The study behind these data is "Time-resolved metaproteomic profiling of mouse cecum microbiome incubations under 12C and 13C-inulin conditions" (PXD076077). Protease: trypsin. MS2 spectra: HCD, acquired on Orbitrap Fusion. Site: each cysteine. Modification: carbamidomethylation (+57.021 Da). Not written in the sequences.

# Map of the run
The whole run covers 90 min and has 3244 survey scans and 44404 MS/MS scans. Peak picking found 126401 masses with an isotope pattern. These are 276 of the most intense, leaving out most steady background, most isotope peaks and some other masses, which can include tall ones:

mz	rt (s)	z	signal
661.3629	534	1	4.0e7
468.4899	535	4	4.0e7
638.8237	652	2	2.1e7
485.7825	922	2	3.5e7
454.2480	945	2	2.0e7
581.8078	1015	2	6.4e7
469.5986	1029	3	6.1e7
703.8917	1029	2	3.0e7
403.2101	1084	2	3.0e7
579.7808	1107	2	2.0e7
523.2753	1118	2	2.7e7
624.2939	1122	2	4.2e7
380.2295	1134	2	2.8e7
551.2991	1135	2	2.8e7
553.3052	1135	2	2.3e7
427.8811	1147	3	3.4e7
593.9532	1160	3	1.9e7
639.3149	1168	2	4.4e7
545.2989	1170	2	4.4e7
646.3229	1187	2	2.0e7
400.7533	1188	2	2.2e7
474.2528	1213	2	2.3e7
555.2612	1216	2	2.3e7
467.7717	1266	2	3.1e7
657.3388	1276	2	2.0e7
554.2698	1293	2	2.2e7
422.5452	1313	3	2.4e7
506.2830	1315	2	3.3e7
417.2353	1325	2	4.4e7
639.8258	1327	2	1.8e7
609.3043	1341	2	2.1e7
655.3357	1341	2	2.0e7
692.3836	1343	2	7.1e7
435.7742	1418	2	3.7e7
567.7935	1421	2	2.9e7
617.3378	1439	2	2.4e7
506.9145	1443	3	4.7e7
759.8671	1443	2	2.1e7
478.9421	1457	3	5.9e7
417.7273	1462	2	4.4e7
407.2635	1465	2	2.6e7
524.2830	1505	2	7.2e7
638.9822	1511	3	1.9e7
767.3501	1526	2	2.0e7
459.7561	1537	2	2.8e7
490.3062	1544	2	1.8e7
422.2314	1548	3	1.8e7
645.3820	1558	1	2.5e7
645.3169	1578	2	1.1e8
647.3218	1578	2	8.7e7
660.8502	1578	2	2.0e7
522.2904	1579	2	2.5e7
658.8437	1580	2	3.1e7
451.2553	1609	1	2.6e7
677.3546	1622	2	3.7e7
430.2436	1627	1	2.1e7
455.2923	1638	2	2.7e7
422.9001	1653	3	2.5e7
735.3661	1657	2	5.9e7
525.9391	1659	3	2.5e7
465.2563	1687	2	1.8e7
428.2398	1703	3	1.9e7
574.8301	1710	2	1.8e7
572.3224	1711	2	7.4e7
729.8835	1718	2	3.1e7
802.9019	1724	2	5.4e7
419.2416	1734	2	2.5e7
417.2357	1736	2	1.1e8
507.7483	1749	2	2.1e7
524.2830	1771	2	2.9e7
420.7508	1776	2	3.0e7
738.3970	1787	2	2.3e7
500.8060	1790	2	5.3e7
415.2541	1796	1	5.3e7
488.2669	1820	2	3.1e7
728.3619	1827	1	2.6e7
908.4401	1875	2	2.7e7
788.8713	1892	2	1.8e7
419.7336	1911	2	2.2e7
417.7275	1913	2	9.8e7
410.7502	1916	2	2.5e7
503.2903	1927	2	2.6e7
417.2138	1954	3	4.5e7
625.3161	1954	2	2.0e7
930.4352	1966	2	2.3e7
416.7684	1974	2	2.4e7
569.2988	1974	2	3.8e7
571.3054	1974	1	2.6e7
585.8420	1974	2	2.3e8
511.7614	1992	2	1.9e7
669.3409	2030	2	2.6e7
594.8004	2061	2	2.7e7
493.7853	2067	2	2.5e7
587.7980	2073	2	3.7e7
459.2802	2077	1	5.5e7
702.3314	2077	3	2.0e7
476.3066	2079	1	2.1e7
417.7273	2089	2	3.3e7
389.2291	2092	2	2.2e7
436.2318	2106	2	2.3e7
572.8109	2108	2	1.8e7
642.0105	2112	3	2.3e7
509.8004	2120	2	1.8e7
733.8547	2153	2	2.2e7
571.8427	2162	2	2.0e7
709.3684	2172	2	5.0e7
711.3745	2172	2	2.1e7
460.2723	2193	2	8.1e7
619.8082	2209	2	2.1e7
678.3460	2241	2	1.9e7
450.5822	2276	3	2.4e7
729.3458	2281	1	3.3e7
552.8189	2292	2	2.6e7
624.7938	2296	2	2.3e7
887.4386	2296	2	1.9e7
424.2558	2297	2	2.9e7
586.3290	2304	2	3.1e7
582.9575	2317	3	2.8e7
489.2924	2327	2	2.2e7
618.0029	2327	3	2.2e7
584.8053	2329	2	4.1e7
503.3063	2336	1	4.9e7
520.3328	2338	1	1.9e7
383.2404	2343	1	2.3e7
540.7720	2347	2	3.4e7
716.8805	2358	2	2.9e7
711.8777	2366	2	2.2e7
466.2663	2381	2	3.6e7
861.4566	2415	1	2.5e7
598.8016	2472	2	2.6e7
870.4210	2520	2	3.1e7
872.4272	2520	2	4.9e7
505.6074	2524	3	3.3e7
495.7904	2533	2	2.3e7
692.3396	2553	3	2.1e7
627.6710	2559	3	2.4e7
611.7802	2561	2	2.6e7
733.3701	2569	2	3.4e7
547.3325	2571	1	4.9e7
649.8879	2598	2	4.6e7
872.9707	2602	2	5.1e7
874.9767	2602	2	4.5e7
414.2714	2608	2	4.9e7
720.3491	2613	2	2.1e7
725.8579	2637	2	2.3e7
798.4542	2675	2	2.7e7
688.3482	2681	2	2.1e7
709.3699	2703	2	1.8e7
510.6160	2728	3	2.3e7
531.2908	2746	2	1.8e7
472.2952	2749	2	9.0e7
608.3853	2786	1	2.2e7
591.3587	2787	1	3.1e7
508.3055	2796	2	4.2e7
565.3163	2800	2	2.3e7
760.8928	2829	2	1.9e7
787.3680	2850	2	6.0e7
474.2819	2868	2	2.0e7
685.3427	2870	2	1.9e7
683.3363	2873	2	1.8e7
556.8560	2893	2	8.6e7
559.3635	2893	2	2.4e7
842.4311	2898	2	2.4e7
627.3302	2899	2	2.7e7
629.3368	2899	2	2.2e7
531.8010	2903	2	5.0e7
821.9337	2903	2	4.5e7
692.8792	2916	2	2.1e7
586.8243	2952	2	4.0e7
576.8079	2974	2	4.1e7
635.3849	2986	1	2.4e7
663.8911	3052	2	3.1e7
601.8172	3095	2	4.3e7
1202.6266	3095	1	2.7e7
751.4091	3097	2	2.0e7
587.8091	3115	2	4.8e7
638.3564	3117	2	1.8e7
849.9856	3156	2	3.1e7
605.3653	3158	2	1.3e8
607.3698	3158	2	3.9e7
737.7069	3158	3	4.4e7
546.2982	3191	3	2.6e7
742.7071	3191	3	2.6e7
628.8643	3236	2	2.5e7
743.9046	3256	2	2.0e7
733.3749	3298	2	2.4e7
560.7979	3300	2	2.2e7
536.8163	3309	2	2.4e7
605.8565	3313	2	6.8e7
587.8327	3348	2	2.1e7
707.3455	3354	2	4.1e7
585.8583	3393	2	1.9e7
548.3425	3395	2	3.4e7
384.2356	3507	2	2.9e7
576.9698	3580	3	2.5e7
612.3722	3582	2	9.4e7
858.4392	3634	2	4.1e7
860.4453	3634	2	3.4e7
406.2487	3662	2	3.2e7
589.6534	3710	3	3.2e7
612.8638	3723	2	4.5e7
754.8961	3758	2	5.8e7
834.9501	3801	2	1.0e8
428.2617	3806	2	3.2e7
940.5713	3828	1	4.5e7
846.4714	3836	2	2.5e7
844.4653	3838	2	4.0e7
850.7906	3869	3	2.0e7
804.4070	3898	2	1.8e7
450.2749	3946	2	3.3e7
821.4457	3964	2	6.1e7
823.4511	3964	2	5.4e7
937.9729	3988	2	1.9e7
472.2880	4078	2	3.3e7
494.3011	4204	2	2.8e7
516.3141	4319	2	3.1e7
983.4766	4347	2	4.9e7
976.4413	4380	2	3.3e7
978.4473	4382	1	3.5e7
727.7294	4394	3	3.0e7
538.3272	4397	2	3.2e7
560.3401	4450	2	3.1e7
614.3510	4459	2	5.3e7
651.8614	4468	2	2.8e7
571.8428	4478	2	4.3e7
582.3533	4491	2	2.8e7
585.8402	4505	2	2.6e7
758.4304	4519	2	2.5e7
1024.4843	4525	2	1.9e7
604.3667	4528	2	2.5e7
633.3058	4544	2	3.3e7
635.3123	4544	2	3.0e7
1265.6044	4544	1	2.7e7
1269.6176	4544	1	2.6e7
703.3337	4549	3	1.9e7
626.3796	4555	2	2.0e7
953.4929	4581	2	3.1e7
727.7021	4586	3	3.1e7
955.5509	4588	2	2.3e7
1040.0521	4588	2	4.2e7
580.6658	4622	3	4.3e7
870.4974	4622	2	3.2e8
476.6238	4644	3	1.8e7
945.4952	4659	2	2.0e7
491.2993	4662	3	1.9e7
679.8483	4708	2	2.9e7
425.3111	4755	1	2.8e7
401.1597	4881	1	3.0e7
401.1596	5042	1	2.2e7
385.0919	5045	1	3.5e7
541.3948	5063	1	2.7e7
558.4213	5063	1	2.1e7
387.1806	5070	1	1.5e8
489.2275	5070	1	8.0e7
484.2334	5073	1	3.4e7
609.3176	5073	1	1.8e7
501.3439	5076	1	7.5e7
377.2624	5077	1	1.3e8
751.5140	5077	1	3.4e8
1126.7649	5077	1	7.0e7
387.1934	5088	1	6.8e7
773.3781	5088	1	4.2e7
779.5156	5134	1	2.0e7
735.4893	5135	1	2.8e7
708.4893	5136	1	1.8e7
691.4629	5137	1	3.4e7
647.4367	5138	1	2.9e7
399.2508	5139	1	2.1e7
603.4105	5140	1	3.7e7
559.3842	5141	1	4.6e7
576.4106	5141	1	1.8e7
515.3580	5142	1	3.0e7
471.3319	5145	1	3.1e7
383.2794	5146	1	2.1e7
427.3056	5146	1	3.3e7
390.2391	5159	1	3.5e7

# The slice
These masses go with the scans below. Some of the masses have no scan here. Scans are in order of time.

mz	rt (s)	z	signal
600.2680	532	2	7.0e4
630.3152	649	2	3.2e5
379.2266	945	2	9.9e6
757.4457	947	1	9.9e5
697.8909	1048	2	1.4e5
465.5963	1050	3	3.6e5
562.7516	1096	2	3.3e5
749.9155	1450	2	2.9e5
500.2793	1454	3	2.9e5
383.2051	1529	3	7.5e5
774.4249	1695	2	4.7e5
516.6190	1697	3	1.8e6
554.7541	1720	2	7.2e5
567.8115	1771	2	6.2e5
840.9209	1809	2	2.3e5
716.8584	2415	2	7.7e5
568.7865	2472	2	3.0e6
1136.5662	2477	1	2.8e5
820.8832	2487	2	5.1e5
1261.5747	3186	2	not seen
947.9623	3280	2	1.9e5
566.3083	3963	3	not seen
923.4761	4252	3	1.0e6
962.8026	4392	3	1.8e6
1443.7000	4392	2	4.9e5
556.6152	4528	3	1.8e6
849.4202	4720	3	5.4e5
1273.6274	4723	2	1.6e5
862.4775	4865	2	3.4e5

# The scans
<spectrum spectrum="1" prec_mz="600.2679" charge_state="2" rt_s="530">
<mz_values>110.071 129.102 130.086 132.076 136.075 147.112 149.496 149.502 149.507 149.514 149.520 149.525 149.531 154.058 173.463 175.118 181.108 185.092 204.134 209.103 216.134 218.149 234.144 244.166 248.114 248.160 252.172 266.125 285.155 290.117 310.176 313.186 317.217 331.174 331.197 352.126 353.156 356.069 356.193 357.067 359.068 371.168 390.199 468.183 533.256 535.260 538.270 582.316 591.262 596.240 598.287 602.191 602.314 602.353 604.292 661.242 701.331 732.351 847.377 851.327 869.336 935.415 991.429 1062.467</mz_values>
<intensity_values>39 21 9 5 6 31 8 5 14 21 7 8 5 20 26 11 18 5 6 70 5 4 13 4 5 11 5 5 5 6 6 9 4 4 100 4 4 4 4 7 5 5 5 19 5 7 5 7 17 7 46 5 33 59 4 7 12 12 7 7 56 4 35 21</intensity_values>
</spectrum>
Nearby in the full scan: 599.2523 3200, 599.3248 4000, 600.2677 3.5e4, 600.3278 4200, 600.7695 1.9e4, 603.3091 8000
ID: HAGSN(deam)GAASDPSK - 0.99
Ions assigned:
  147.112 y1
  234.144 y2
  331.197 y3
  533.256 y5
  604.292 y6
  732.351 y8
  847.377 y9
  991.429 y11
  1062.467 y12
  209.103 b2
  266.125 b3
  353.156 b4
  468.183 b5
  596.240 b7
  869.336 b10
  129.102 y1-18
  130.086 y1-17
  216.134 y2-18
  313.186 y3-18
  248.114 b3-18
  851.327 b10-18
  181.108 a2
  591.262 parent-18^2
  185.092 internal PS
  110.071 immonium H

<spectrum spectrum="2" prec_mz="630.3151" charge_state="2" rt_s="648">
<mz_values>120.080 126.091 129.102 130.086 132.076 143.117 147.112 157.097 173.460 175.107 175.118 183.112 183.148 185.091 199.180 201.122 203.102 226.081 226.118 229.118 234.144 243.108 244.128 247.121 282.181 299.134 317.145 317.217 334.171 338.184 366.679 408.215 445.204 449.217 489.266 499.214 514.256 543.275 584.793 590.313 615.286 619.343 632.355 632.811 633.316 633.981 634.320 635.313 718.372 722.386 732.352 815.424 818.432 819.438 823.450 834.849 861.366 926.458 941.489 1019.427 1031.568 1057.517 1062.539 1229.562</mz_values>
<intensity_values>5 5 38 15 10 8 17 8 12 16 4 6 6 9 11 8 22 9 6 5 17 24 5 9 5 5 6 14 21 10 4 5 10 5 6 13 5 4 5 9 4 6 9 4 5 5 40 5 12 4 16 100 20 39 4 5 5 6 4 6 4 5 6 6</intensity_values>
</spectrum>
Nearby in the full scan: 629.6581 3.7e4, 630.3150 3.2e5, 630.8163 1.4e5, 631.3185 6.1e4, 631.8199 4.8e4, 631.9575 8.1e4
ID: TTNQPGATGDGLK - 0.99
Ions assigned:
  147.112 y1
  317.217 y3
  489.266 y5
  590.313 y6
  718.372 y8
  815.424 y9
  408.215 y9^2
  1057.517 y11
  203.102 b2
  317.145 b3
  445.204 b4
  129.102 y1-18
  130.086 y1-17
  926.458 y10-17
  185.091 b2-18
  299.134 b3-18
  175.107 a2
  226.118 internal PGA
  499.214 internal PGATGD

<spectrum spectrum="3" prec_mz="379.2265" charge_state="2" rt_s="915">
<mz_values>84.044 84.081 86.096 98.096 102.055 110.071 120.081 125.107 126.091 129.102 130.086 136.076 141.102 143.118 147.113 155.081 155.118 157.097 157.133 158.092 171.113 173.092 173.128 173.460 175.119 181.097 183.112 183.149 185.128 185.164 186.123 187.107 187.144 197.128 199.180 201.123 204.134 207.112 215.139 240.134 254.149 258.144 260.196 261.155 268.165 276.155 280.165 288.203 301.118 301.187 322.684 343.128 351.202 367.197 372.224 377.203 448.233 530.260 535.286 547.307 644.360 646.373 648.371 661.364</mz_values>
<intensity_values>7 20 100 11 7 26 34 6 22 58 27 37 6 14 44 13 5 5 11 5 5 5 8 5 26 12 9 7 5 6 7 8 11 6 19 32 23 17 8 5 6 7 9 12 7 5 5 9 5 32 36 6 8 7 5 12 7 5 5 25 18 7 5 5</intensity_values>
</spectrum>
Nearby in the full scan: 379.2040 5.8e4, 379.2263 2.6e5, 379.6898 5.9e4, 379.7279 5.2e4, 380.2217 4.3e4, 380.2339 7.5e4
ID: LPGITEK - 0.90
Ions assigned:
  147.113 y1
  276.155 y2
  377.203 y3
  547.307 y5
  644.360 y6
  322.684 y6^2
  268.165 b3
  129.102 y1-18
  130.086 y1-17
  258.144 y2-18
  183.149 a2
  84.044 immonium E-18
  84.081 immonium K-17
  86.096 immonium L/I
  102.055 immonium E

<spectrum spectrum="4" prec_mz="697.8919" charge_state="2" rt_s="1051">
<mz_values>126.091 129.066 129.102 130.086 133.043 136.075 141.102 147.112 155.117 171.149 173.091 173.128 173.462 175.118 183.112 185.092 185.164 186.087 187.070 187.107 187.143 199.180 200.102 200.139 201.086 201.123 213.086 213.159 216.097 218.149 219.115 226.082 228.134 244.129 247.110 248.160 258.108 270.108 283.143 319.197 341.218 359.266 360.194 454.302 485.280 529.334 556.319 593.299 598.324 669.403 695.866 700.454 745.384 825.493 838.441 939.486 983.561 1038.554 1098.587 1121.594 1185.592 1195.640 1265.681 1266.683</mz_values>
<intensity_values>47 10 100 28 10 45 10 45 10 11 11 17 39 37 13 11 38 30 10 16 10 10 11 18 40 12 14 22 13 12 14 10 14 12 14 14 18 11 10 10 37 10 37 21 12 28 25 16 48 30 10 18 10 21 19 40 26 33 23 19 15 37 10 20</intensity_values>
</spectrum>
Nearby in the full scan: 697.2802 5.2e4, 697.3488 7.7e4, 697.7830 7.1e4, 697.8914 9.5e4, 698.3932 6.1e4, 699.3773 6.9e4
ID: KAPDGTGVIAGGPVR - 0.99
Ions assigned:
  175.118 y1
  485.280 y5
  556.319 y6
  669.403 y7
  825.493 y9
  983.561 y11
  1098.587 y12
  1195.640 y13
  598.324 y13^2
  1266.683 y14
  200.139 b2
  1121.594 b13
  183.112 b2-17
  186.087 internal AGG
  216.097 internal GTG
  270.108 internal PDG
  341.218 internal GVIA

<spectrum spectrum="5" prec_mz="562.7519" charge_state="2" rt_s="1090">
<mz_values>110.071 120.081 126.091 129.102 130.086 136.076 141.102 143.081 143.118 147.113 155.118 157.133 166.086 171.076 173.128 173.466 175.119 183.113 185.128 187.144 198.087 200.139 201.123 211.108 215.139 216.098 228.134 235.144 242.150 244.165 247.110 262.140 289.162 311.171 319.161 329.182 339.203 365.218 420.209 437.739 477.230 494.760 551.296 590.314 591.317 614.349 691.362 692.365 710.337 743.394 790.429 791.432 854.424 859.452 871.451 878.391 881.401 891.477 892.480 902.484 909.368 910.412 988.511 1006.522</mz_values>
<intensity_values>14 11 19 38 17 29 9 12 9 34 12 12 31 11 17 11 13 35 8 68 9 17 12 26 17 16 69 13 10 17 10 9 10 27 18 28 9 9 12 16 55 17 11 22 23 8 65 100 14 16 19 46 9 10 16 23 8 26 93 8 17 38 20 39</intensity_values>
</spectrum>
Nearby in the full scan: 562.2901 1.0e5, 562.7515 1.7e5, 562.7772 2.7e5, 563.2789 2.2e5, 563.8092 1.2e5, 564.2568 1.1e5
ID: VM(ox)DDVEAAMK - 0.60
Ions assigned:
  147.113 y1
  878.391 y8
  247.110 b2
  129.102 y1-18
  130.086 y1-17
  183.113 b2-64

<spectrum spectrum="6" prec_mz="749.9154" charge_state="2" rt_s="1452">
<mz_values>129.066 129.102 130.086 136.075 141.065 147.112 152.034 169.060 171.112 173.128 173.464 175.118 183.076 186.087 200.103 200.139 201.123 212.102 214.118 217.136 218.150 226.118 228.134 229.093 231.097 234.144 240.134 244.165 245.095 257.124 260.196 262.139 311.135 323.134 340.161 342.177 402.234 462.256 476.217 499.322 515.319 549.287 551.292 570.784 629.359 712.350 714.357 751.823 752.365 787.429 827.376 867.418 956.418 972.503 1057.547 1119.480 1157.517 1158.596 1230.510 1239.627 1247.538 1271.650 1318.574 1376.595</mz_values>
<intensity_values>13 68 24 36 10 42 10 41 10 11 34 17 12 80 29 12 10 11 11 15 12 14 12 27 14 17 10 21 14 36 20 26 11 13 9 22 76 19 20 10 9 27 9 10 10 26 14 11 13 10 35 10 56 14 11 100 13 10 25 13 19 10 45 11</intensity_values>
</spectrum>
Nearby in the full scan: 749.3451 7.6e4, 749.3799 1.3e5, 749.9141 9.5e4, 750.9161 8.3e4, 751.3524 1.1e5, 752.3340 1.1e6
ID: KVDALNAAGDNAVIK - 0.90
Ions assigned:
  147.112 y1
  260.196 y2
  787.429 y8
  972.503 y10
  1271.650 y13
  570.784 b12^2
  1239.627 b13
  129.102 y1-18
  130.086 y1-17

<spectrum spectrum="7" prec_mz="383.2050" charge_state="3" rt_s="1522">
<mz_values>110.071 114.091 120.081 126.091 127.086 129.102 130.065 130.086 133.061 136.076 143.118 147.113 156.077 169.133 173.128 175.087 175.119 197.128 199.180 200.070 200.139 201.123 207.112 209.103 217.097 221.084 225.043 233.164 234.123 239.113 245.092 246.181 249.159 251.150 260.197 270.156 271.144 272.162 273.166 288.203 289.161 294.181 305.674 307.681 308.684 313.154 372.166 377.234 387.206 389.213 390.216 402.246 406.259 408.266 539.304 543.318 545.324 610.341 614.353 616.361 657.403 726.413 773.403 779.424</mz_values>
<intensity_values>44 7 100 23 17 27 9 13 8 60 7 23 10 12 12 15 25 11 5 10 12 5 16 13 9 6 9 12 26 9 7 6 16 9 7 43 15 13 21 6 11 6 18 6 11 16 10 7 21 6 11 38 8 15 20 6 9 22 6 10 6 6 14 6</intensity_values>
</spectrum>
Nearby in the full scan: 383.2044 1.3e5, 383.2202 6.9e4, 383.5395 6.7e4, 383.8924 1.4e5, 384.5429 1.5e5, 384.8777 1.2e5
ID: NFIYAHLNR - 0.99
Ions assigned:
  175.119 y1
  289.161 y2
  402.246 y3
  539.304 y4
  270.156 y4^2
  610.341 y5
  305.674 y5^2
  773.403 y6
  387.206 y6^2
  245.092 b2-17
  234.123 a2
  209.103 internal AH
  251.150 internal HL
  372.166 internal YAH
  110.071 immonium H
  120.081 immonium F
  136.076 immonium Y

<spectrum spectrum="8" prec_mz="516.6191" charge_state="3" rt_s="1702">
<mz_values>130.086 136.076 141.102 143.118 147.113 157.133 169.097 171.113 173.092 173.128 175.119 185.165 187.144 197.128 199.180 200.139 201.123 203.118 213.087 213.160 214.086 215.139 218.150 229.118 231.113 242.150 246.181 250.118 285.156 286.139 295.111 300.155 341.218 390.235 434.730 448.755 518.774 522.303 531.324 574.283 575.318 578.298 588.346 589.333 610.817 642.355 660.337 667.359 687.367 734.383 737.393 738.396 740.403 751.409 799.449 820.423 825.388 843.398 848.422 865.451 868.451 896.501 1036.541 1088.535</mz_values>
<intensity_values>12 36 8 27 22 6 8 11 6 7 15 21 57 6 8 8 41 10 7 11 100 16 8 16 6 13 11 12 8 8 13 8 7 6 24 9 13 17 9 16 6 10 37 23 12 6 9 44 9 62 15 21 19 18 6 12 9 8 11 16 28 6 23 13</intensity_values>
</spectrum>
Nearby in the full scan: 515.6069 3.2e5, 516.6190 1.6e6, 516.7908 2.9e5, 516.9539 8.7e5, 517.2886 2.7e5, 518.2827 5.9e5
ID: VEGILPAPESSHAIK - 0.98
Ions assigned:
  147.113 y1
  642.355 y6
  868.451 y8
  434.730 y8^2
  1036.541 y10
  518.774 y10^2
  575.318 y11^2
  229.118 b2
  286.139 b3
  130.086 y1-17
  201.123 a2

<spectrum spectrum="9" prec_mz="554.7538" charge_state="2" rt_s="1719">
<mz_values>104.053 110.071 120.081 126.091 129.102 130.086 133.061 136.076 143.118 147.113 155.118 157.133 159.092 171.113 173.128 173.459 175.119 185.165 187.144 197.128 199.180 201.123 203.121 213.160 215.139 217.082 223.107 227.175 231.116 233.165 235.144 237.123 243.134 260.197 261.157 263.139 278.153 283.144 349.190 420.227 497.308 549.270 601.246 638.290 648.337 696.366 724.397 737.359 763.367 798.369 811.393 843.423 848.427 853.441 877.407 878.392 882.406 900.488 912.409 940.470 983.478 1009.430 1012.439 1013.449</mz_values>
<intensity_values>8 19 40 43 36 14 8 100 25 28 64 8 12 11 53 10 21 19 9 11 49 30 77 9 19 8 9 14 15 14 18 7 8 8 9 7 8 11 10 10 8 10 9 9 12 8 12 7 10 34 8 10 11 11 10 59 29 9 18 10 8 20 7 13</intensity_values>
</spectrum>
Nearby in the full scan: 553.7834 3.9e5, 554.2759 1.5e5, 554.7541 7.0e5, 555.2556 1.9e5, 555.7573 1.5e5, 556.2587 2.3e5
ID: VMDDVEAAMK - 0.99
Ions assigned:
  147.113 y1
  278.153 y2
  349.190 y3
  420.227 y4
  549.270 y5
  648.337 y6
  763.367 y7
  878.392 y8
  1009.430 y9
  231.116 b2
  129.102 y1-18
  130.086 y1-17
  203.121 a2
  104.053 immonium M

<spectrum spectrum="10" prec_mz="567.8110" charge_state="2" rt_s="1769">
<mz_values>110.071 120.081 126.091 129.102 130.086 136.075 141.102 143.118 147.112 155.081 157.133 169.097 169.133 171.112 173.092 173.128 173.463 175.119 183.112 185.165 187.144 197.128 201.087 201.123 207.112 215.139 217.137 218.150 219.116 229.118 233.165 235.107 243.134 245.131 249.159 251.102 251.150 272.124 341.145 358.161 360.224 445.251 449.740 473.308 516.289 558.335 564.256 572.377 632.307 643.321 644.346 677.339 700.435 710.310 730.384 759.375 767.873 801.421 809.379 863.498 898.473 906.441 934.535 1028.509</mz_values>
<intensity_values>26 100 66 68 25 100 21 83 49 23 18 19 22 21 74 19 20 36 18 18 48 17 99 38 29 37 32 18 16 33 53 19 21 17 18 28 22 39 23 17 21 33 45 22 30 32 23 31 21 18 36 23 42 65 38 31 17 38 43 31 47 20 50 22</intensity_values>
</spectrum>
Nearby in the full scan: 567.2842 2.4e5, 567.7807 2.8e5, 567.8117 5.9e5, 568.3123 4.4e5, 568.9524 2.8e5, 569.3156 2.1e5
ID: AEAYQVLAAAK - 0.99
Ions assigned:
  147.112 y1
  218.150 y2
  360.224 y4
  473.308 y5
  572.377 y6
  700.435 y7
  863.498 y8
  934.535 y9
  201.087 b2
  272.124 b3
  129.102 y1-18
  130.086 y1-17
  201.123 y2-17
  173.092 a2
  136.075 immonium Y

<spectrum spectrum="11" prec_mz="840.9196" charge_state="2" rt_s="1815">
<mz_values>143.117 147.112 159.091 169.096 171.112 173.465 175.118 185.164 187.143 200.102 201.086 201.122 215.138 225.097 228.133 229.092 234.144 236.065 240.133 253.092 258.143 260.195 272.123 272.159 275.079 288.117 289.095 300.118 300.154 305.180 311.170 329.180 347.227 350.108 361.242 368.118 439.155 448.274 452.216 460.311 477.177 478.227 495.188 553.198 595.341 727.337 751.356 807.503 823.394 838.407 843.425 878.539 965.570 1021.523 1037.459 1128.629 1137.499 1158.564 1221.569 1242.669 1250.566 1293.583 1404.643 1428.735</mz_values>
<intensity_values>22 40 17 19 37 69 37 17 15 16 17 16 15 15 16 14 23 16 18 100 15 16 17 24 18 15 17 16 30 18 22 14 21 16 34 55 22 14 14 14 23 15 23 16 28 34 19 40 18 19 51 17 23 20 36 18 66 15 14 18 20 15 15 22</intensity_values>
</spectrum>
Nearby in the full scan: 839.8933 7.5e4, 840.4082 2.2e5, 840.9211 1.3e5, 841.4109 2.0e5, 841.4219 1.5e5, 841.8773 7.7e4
ID: DHDANYSAPLHVTLK - 0.99
Ions assigned:
  147.112 y1
  260.195 y2
  361.242 y3
  460.311 y4
  807.503 y7
  878.539 y8
  965.570 y9
  1128.629 y10
  1242.669 y11
  1428.735 y13
  253.092 b2
  368.118 b3
  439.155 b4
  553.198 b5
  350.108 b3-18
  225.097 a2

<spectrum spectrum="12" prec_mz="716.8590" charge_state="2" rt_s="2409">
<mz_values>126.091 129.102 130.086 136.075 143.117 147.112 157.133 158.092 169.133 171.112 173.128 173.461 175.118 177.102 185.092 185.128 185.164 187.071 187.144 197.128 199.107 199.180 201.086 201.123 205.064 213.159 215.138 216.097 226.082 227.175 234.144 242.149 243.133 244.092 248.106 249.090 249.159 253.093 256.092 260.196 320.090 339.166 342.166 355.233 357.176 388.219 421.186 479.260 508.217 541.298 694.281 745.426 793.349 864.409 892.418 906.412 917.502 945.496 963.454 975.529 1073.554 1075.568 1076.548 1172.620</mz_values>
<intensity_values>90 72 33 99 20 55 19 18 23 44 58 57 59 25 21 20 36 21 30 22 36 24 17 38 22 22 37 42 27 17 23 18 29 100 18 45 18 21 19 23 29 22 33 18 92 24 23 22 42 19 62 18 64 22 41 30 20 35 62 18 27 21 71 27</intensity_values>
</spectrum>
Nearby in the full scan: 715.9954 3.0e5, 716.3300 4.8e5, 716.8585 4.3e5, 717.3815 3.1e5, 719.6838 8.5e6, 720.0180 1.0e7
ID: NEILAVVGESGCGK - 0.99
Ions assigned:
  147.112 y1
  421.186 y4
  508.217 y5
  694.281 y7
  793.349 y8
  892.418 y9
  963.454 y10
  1076.548 y11
  244.092 b2
  357.176 b3
  541.298 b5
  129.102 y1-18
  130.086 y1-17
  226.082 b2-18
  339.166 b3-18
  216.097 a2

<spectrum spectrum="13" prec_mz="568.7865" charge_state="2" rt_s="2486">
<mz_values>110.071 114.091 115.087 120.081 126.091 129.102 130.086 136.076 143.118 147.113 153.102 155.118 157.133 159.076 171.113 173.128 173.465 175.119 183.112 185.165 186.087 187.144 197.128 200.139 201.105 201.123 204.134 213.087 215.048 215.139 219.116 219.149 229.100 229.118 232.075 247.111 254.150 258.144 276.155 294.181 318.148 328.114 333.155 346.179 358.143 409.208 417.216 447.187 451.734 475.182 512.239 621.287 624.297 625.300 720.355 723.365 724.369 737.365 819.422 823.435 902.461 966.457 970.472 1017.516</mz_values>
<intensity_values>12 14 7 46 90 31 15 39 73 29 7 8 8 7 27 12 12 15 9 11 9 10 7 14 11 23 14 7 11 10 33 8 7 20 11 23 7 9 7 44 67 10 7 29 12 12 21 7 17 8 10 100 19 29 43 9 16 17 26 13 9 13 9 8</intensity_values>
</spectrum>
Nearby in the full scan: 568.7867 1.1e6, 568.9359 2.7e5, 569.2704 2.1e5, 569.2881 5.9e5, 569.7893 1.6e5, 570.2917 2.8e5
ID: GIM(ox)VVPDDFK - 0.99
Ions assigned:
  147.113 y1
  294.181 y2
  409.208 y3
  621.287 y5
  720.355 y6
  819.422 y7
  966.457 y8
  171.113 b2
  318.148 b3
  417.216 b4
  129.102 y1-18
  130.086 y1-17
  902.461 y8-64
  153.102 b2-18
  254.150 b3-64
  143.118 a2
  197.128 internal VP
  213.087 internal PD
  219.116 internal M(ox)V-28
  247.111 internal M(ox)V
  328.114 internal PDD
  346.179 internal M(ox)VV
  475.182 internal PDDF
  120.081 immonium F

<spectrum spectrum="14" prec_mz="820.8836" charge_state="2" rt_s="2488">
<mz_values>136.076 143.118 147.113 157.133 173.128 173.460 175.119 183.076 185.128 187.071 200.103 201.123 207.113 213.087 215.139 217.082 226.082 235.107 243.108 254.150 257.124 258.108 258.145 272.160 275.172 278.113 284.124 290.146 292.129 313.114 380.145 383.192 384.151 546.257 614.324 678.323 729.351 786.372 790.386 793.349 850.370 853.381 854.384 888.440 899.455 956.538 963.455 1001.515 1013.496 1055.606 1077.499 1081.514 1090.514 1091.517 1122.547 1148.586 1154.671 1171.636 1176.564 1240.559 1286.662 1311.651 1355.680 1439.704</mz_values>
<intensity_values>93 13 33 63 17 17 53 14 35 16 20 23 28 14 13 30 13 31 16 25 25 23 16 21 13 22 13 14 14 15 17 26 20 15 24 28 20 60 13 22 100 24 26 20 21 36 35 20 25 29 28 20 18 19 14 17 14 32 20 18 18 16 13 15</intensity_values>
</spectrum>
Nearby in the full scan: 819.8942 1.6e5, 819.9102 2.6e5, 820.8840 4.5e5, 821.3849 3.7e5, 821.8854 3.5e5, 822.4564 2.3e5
ID: ALSEYNLGN(deam)GM(ox)ALDR - 0.99
Ions assigned:
  175.119 y1
  290.146 y2
  793.349 y7
  850.370 y8
  1077.499 y10
  1240.559 y11
  185.128 b2
  272.160 b3
  614.324 y6-64
  729.351 y7-64
  786.372 y8-64
  899.455 y9-64
  1013.496 y10-64
  1176.564 y11-64
  254.150 b3-18
  383.192 b4-18
  546.257 b5-18
  157.133 a2
  380.145 internal SEY
  136.076 immonium Y

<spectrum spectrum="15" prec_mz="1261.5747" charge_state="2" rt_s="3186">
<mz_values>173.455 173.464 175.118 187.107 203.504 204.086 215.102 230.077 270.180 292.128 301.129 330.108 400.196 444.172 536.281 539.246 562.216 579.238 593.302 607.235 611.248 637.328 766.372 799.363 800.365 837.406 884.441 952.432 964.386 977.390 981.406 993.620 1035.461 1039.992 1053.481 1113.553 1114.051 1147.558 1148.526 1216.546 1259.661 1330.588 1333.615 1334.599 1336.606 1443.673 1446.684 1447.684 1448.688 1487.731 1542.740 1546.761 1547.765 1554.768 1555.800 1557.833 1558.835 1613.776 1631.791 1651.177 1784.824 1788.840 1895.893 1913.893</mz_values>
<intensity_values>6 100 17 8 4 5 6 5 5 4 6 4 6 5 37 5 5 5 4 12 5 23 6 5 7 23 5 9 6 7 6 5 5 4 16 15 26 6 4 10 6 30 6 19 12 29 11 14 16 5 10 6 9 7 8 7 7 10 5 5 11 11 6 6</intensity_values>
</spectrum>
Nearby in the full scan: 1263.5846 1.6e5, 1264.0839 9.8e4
ID: DVDNYQGNAVINYTDAETPYTR with an M+3 precursor - 0.99
Ions assigned:
  175.118 y1
  536.281 y4
  637.328 y5
  766.372 y6
  837.406 y7
  952.432 y8
  1053.481 y9
  1216.546 y10
  1330.588 y11
  1443.673 y12
  1542.740 y13
  1613.776 y14
  215.102 b2
  444.172 b4
  607.235 b5
  977.390 b9
  187.107 a2
  579.238 a5
  230.077 internal DN
  292.128 internal YQ

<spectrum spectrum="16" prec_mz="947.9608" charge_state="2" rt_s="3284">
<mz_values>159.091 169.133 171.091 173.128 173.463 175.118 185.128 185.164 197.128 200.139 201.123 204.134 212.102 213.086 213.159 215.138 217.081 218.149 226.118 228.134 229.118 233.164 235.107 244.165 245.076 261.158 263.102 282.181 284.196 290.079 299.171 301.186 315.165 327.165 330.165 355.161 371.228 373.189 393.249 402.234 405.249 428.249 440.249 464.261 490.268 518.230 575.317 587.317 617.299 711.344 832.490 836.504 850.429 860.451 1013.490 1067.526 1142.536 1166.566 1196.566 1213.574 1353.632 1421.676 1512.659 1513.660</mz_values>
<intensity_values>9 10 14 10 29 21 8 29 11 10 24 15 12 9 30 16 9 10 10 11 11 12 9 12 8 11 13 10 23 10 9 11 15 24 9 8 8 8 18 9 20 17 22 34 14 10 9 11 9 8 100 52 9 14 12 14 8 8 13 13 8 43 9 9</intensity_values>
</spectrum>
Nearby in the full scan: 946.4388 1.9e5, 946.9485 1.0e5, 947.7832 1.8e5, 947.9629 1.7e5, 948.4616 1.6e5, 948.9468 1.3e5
ID: VLCTPQEGFFVVNNDR - 0.99
Ions assigned:
  175.118 y1
  518.230 y4
  617.299 y5
  1067.526 y9
  1196.566 y10
  1421.676 y12
  711.344 y12^2
  213.159 b2
  373.189 b3
  185.164 a2

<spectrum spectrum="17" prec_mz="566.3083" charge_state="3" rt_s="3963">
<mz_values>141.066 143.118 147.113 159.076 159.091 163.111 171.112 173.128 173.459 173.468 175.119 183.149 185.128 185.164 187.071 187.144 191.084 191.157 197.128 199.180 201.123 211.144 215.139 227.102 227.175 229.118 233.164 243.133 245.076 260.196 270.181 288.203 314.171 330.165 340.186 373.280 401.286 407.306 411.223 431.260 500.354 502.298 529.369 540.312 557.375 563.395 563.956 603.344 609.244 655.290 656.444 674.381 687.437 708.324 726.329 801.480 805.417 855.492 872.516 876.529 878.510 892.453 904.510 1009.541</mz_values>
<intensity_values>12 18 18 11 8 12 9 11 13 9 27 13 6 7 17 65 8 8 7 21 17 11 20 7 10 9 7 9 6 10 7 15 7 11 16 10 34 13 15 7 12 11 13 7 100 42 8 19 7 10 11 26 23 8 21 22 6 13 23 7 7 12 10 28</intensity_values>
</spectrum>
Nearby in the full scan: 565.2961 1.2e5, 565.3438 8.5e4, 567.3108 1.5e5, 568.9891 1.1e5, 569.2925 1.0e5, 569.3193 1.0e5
ID: ADEPLEAVANGTGVLLK - 0.99
Ions assigned:
  147.113 y1
  260.196 y2
  373.280 y3
  187.144 y3^2
  529.369 y5
  687.437 y7
  801.480 y8
  872.516 y9
  187.071 b2
  655.290 b6
  726.329 b7
  855.492 y9-17
  708.324 b7-18
  159.076 a2
  270.181 internal GVL
  314.171 internal LEA
  340.186 internal EPL
  411.223 internal PLEA

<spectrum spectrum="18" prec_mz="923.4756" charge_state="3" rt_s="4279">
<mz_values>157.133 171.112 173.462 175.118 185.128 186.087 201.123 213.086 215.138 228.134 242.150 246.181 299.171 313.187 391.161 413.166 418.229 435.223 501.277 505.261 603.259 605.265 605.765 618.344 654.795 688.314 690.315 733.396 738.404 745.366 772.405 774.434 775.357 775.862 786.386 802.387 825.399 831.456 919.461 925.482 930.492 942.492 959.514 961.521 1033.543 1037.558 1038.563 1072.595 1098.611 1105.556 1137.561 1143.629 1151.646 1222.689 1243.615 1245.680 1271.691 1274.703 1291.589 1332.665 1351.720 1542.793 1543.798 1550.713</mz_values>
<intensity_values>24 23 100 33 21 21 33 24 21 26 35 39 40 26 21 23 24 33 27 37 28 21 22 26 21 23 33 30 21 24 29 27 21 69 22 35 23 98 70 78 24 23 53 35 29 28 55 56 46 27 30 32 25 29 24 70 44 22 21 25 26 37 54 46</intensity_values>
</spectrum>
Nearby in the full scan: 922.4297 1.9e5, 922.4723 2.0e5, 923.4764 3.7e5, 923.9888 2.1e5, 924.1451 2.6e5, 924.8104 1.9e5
ID: no reliable match

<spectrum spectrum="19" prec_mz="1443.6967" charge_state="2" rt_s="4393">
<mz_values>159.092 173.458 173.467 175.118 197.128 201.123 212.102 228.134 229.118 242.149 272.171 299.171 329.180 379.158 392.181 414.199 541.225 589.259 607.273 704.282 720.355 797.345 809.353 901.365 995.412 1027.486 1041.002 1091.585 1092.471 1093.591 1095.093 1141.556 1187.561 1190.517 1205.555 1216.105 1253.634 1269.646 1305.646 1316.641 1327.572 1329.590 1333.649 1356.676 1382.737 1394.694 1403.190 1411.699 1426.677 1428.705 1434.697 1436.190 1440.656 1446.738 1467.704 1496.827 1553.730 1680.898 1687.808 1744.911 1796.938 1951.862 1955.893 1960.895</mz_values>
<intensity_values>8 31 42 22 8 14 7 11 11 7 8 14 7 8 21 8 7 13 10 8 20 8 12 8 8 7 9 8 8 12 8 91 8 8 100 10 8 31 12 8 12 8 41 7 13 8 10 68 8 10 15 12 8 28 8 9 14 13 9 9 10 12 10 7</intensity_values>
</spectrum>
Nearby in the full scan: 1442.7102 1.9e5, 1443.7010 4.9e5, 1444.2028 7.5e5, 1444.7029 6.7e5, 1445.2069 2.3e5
ID: DIYSQISGYDNALIKPLGETGSGQGM(ox)R - 0.99
Ions assigned:
  175.118 y1
  809.353 y8
  995.412 y10
  1205.555 y12
  1333.649 y13
  1446.738 y14
  1744.911 y17
  229.118 b2
  392.181 b3
  607.273 b5
  720.355 b6
  1027.486 b9
  1327.572 b12
  1440.656 b13
  1553.730 b14
  1141.556 y12-64
  1187.561 y12-18
  1269.646 y13-64
  1316.641 y13-17
  1382.737 y14-64
  1428.705 y14-18
  1680.898 y17-64
  589.259 b5-18
  201.123 a2
  1411.699 parent-64^2
  1434.697 parent-18^2
  299.171 internal NAL
  329.180 internal SQI
  379.158 internal YSQ
  414.199 internal DNAL

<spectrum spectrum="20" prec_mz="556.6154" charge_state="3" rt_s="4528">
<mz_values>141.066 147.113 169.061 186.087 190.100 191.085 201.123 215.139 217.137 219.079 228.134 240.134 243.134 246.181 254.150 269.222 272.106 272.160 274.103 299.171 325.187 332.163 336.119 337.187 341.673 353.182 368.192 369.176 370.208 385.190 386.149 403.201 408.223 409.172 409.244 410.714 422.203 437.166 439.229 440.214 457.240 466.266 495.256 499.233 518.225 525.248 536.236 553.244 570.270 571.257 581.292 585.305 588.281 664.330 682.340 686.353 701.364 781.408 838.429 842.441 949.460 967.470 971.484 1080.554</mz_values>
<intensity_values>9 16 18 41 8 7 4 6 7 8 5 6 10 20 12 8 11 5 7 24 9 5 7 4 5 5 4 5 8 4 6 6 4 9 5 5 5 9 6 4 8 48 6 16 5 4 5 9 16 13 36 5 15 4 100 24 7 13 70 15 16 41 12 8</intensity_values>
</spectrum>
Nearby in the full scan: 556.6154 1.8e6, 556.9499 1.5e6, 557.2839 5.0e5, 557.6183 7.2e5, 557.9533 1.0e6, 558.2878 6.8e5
ID: ANLASMIEGVTDGYVK - 0.99
Ions assigned:
  147.113 y1
  246.181 y2
  409.244 y3
  466.266 y4
  581.292 y5
  682.340 y6
  341.673 y6^2
  781.408 y7
  838.429 y8
  967.470 y9
  1080.554 y10
  186.087 b2
  299.171 b3
  370.208 b4
  457.240 b5
  588.281 b6
  701.364 b7
  664.330 y6-18
  410.714 y8-18^2
  949.460 y9-18
  169.061 b2-17
  353.182 b4-17
  439.229 b5-18
  440.214 b5-17
  570.270 b6-18
  571.257 b6-17
  191.085 internal SM-28
  201.123 internal VT
  215.139 internal IE-28
  219.079 internal SM
  228.134 internal NL
  243.134 internal IE
  254.150 internal LAS-18
  272.160 internal LAS
  274.103 internal TDG
  332.163 internal SMI
  336.119 internal DGY
  403.201 internal LASM
  437.166 internal TDGY

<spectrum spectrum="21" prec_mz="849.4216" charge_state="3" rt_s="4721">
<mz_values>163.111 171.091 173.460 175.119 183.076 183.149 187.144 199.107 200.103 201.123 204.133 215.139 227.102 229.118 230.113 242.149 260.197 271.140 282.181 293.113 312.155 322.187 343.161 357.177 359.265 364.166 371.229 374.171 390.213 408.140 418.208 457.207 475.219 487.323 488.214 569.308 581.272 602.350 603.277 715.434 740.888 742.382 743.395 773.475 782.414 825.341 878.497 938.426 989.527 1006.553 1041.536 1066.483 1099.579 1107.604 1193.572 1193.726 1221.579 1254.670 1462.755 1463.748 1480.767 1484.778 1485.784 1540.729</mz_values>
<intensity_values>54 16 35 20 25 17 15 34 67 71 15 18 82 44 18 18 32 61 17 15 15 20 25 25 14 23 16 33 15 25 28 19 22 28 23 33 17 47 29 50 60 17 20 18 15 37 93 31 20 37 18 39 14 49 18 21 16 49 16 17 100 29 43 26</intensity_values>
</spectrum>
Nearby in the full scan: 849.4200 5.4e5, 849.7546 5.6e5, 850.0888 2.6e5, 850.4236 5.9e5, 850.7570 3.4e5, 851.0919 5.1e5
ID: AQAFYEDLQPEFTQYIDQVIK - 0.99
Ions assigned:
  260.197 y2
  359.265 y3
  487.323 y4
  602.350 y5
  715.434 y6
  878.497 y7
  1006.553 y8
  1107.604 y9
  1254.670 y10
  1480.767 y12
  740.888 y12^2
  200.103 b2
  271.140 b3
  418.208 b4
  581.272 b5
  825.341 b7
  938.426 b8
  1066.483 b9
  989.527 y8-17
  1462.755 y12-18
  1463.748 y12-17
  183.076 b2-17
  390.213 a4
  199.107 internal PE-28
  201.123 internal DL-28
  227.102 internal PE
  229.118 internal DL
  230.113 internal TQ
  242.149 internal LQ
  293.113 internal YE
  343.161 internal DQV
  357.177 internal DLQ
  374.171 internal PEF
  408.140 internal YED
  475.219 internal PEFT
  603.277 internal PEFTQ

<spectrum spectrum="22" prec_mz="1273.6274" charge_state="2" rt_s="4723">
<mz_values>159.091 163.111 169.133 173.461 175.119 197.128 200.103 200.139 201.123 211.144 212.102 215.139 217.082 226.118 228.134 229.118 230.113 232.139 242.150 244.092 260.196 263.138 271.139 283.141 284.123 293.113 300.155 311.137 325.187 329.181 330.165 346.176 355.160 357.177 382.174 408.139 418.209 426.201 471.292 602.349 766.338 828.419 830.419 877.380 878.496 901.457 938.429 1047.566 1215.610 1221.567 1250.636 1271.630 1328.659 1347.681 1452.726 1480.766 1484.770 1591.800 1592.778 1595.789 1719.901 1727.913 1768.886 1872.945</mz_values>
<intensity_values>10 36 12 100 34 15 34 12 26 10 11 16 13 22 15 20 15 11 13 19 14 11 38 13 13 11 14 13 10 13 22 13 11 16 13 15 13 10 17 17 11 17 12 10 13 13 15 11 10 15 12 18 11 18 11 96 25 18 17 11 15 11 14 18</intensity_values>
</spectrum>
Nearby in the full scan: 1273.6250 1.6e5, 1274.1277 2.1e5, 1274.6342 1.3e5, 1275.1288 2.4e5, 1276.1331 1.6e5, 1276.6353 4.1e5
Same neutral mass as scan 21, in a different charge state and at about the same time. The peaks in common include scan 21's b2, b3, b4, b8, y2, y5, y7 and y12.
ID: AQAFYEDLQPEFTQYIDQVIK - 0.90
Ions assigned:
  260.196 y2
  602.349 y5
  878.496 y7
  1480.766 y12
  200.103 b2
  271.139 b3
  418.209 b4
  938.429 b8
  1591.800 y13-17
  355.160 internal QPE
  357.177 internal DLQ
  382.174 internal AFY
  408.139 internal YED
  766.338 internal PEFTQY

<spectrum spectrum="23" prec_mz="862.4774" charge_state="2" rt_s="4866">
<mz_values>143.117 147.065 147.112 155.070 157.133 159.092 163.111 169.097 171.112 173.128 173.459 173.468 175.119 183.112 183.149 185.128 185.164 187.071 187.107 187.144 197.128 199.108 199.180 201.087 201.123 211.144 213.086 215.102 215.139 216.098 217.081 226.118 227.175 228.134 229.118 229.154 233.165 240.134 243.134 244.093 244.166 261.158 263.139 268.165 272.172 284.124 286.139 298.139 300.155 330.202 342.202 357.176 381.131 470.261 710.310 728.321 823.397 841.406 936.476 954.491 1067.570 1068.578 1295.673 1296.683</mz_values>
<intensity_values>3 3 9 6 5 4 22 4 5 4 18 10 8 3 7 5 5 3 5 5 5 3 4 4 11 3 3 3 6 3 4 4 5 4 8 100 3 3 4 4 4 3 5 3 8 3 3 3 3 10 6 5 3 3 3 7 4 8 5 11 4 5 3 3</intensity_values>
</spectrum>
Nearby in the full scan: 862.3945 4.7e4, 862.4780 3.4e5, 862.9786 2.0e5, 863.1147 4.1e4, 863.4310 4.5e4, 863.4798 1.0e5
ID: LAGDAGAGDILLLDVTPL - 0.99
Ions assigned:
  229.154 y2
  330.202 y3
  185.128 b2
  357.176 b4
  728.321 b9
  841.406 b10
  954.491 b11
  1067.570 b12
  1295.673 b14
  211.144 y2-18
  710.310 b9-18
  823.397 b10-18
  936.476 b11-18
  157.133 a2
  244.093 internal AGD
  286.139 internal GDI
  342.202 internal DIL
  1068.578 b12 13C
  1296.683 b14 13C

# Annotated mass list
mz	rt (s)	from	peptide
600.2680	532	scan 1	HAGSN(deam)GAASDPSK
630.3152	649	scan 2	TTNQPGATGDGLK
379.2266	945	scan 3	LPGITEK
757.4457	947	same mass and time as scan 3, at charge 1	LPGITEK
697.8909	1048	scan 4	KAPDGTGVIAGGPVR
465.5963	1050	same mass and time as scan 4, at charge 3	KAPDGTGVIAGGPVR
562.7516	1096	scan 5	VM(ox)DDVEAAMK (uncertain)
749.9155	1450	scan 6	KVDALNAAGDNAVIK
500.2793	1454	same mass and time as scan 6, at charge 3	KVDALNAAGDNAVIK
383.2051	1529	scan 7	NFIYAHLNR
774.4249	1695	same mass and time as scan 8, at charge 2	VEGILPAPESSHAIK
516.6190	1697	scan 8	VEGILPAPESSHAIK
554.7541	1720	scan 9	VMDDVEAAMK
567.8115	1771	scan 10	AEAYQVLAAAK
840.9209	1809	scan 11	DHDANYSAPLHVTLK
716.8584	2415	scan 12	NEILAVVGESGCGK
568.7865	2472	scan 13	GIM(ox)VVPDDFK
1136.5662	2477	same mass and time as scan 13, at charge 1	GIM(ox)VVPDDFK
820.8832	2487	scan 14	ALSEYNLGN(deam)GM(ox)ALDR
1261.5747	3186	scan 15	DVDNYQGNAVINYTDAETPYTR with an M+3 precursor
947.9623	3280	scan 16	VLCTPQEGFFVVNNDR
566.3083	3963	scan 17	ADEPLEAVANGTGVLLK
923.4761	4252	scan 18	unassigned
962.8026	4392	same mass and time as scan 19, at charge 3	DIYSQISGYDNALIKPLGETGSGQGM(ox)R
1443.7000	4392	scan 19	DIYSQISGYDNALIKPLGETGSGQGM(ox)R
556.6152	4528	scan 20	ANLASMIEGVTDGYVK
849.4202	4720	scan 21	AQAFYEDLQPEFTQYIDQVIK
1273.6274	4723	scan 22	AQAFYEDLQPEFTQYIDQVIK
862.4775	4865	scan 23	LAGDAGAGDILLLDVTPL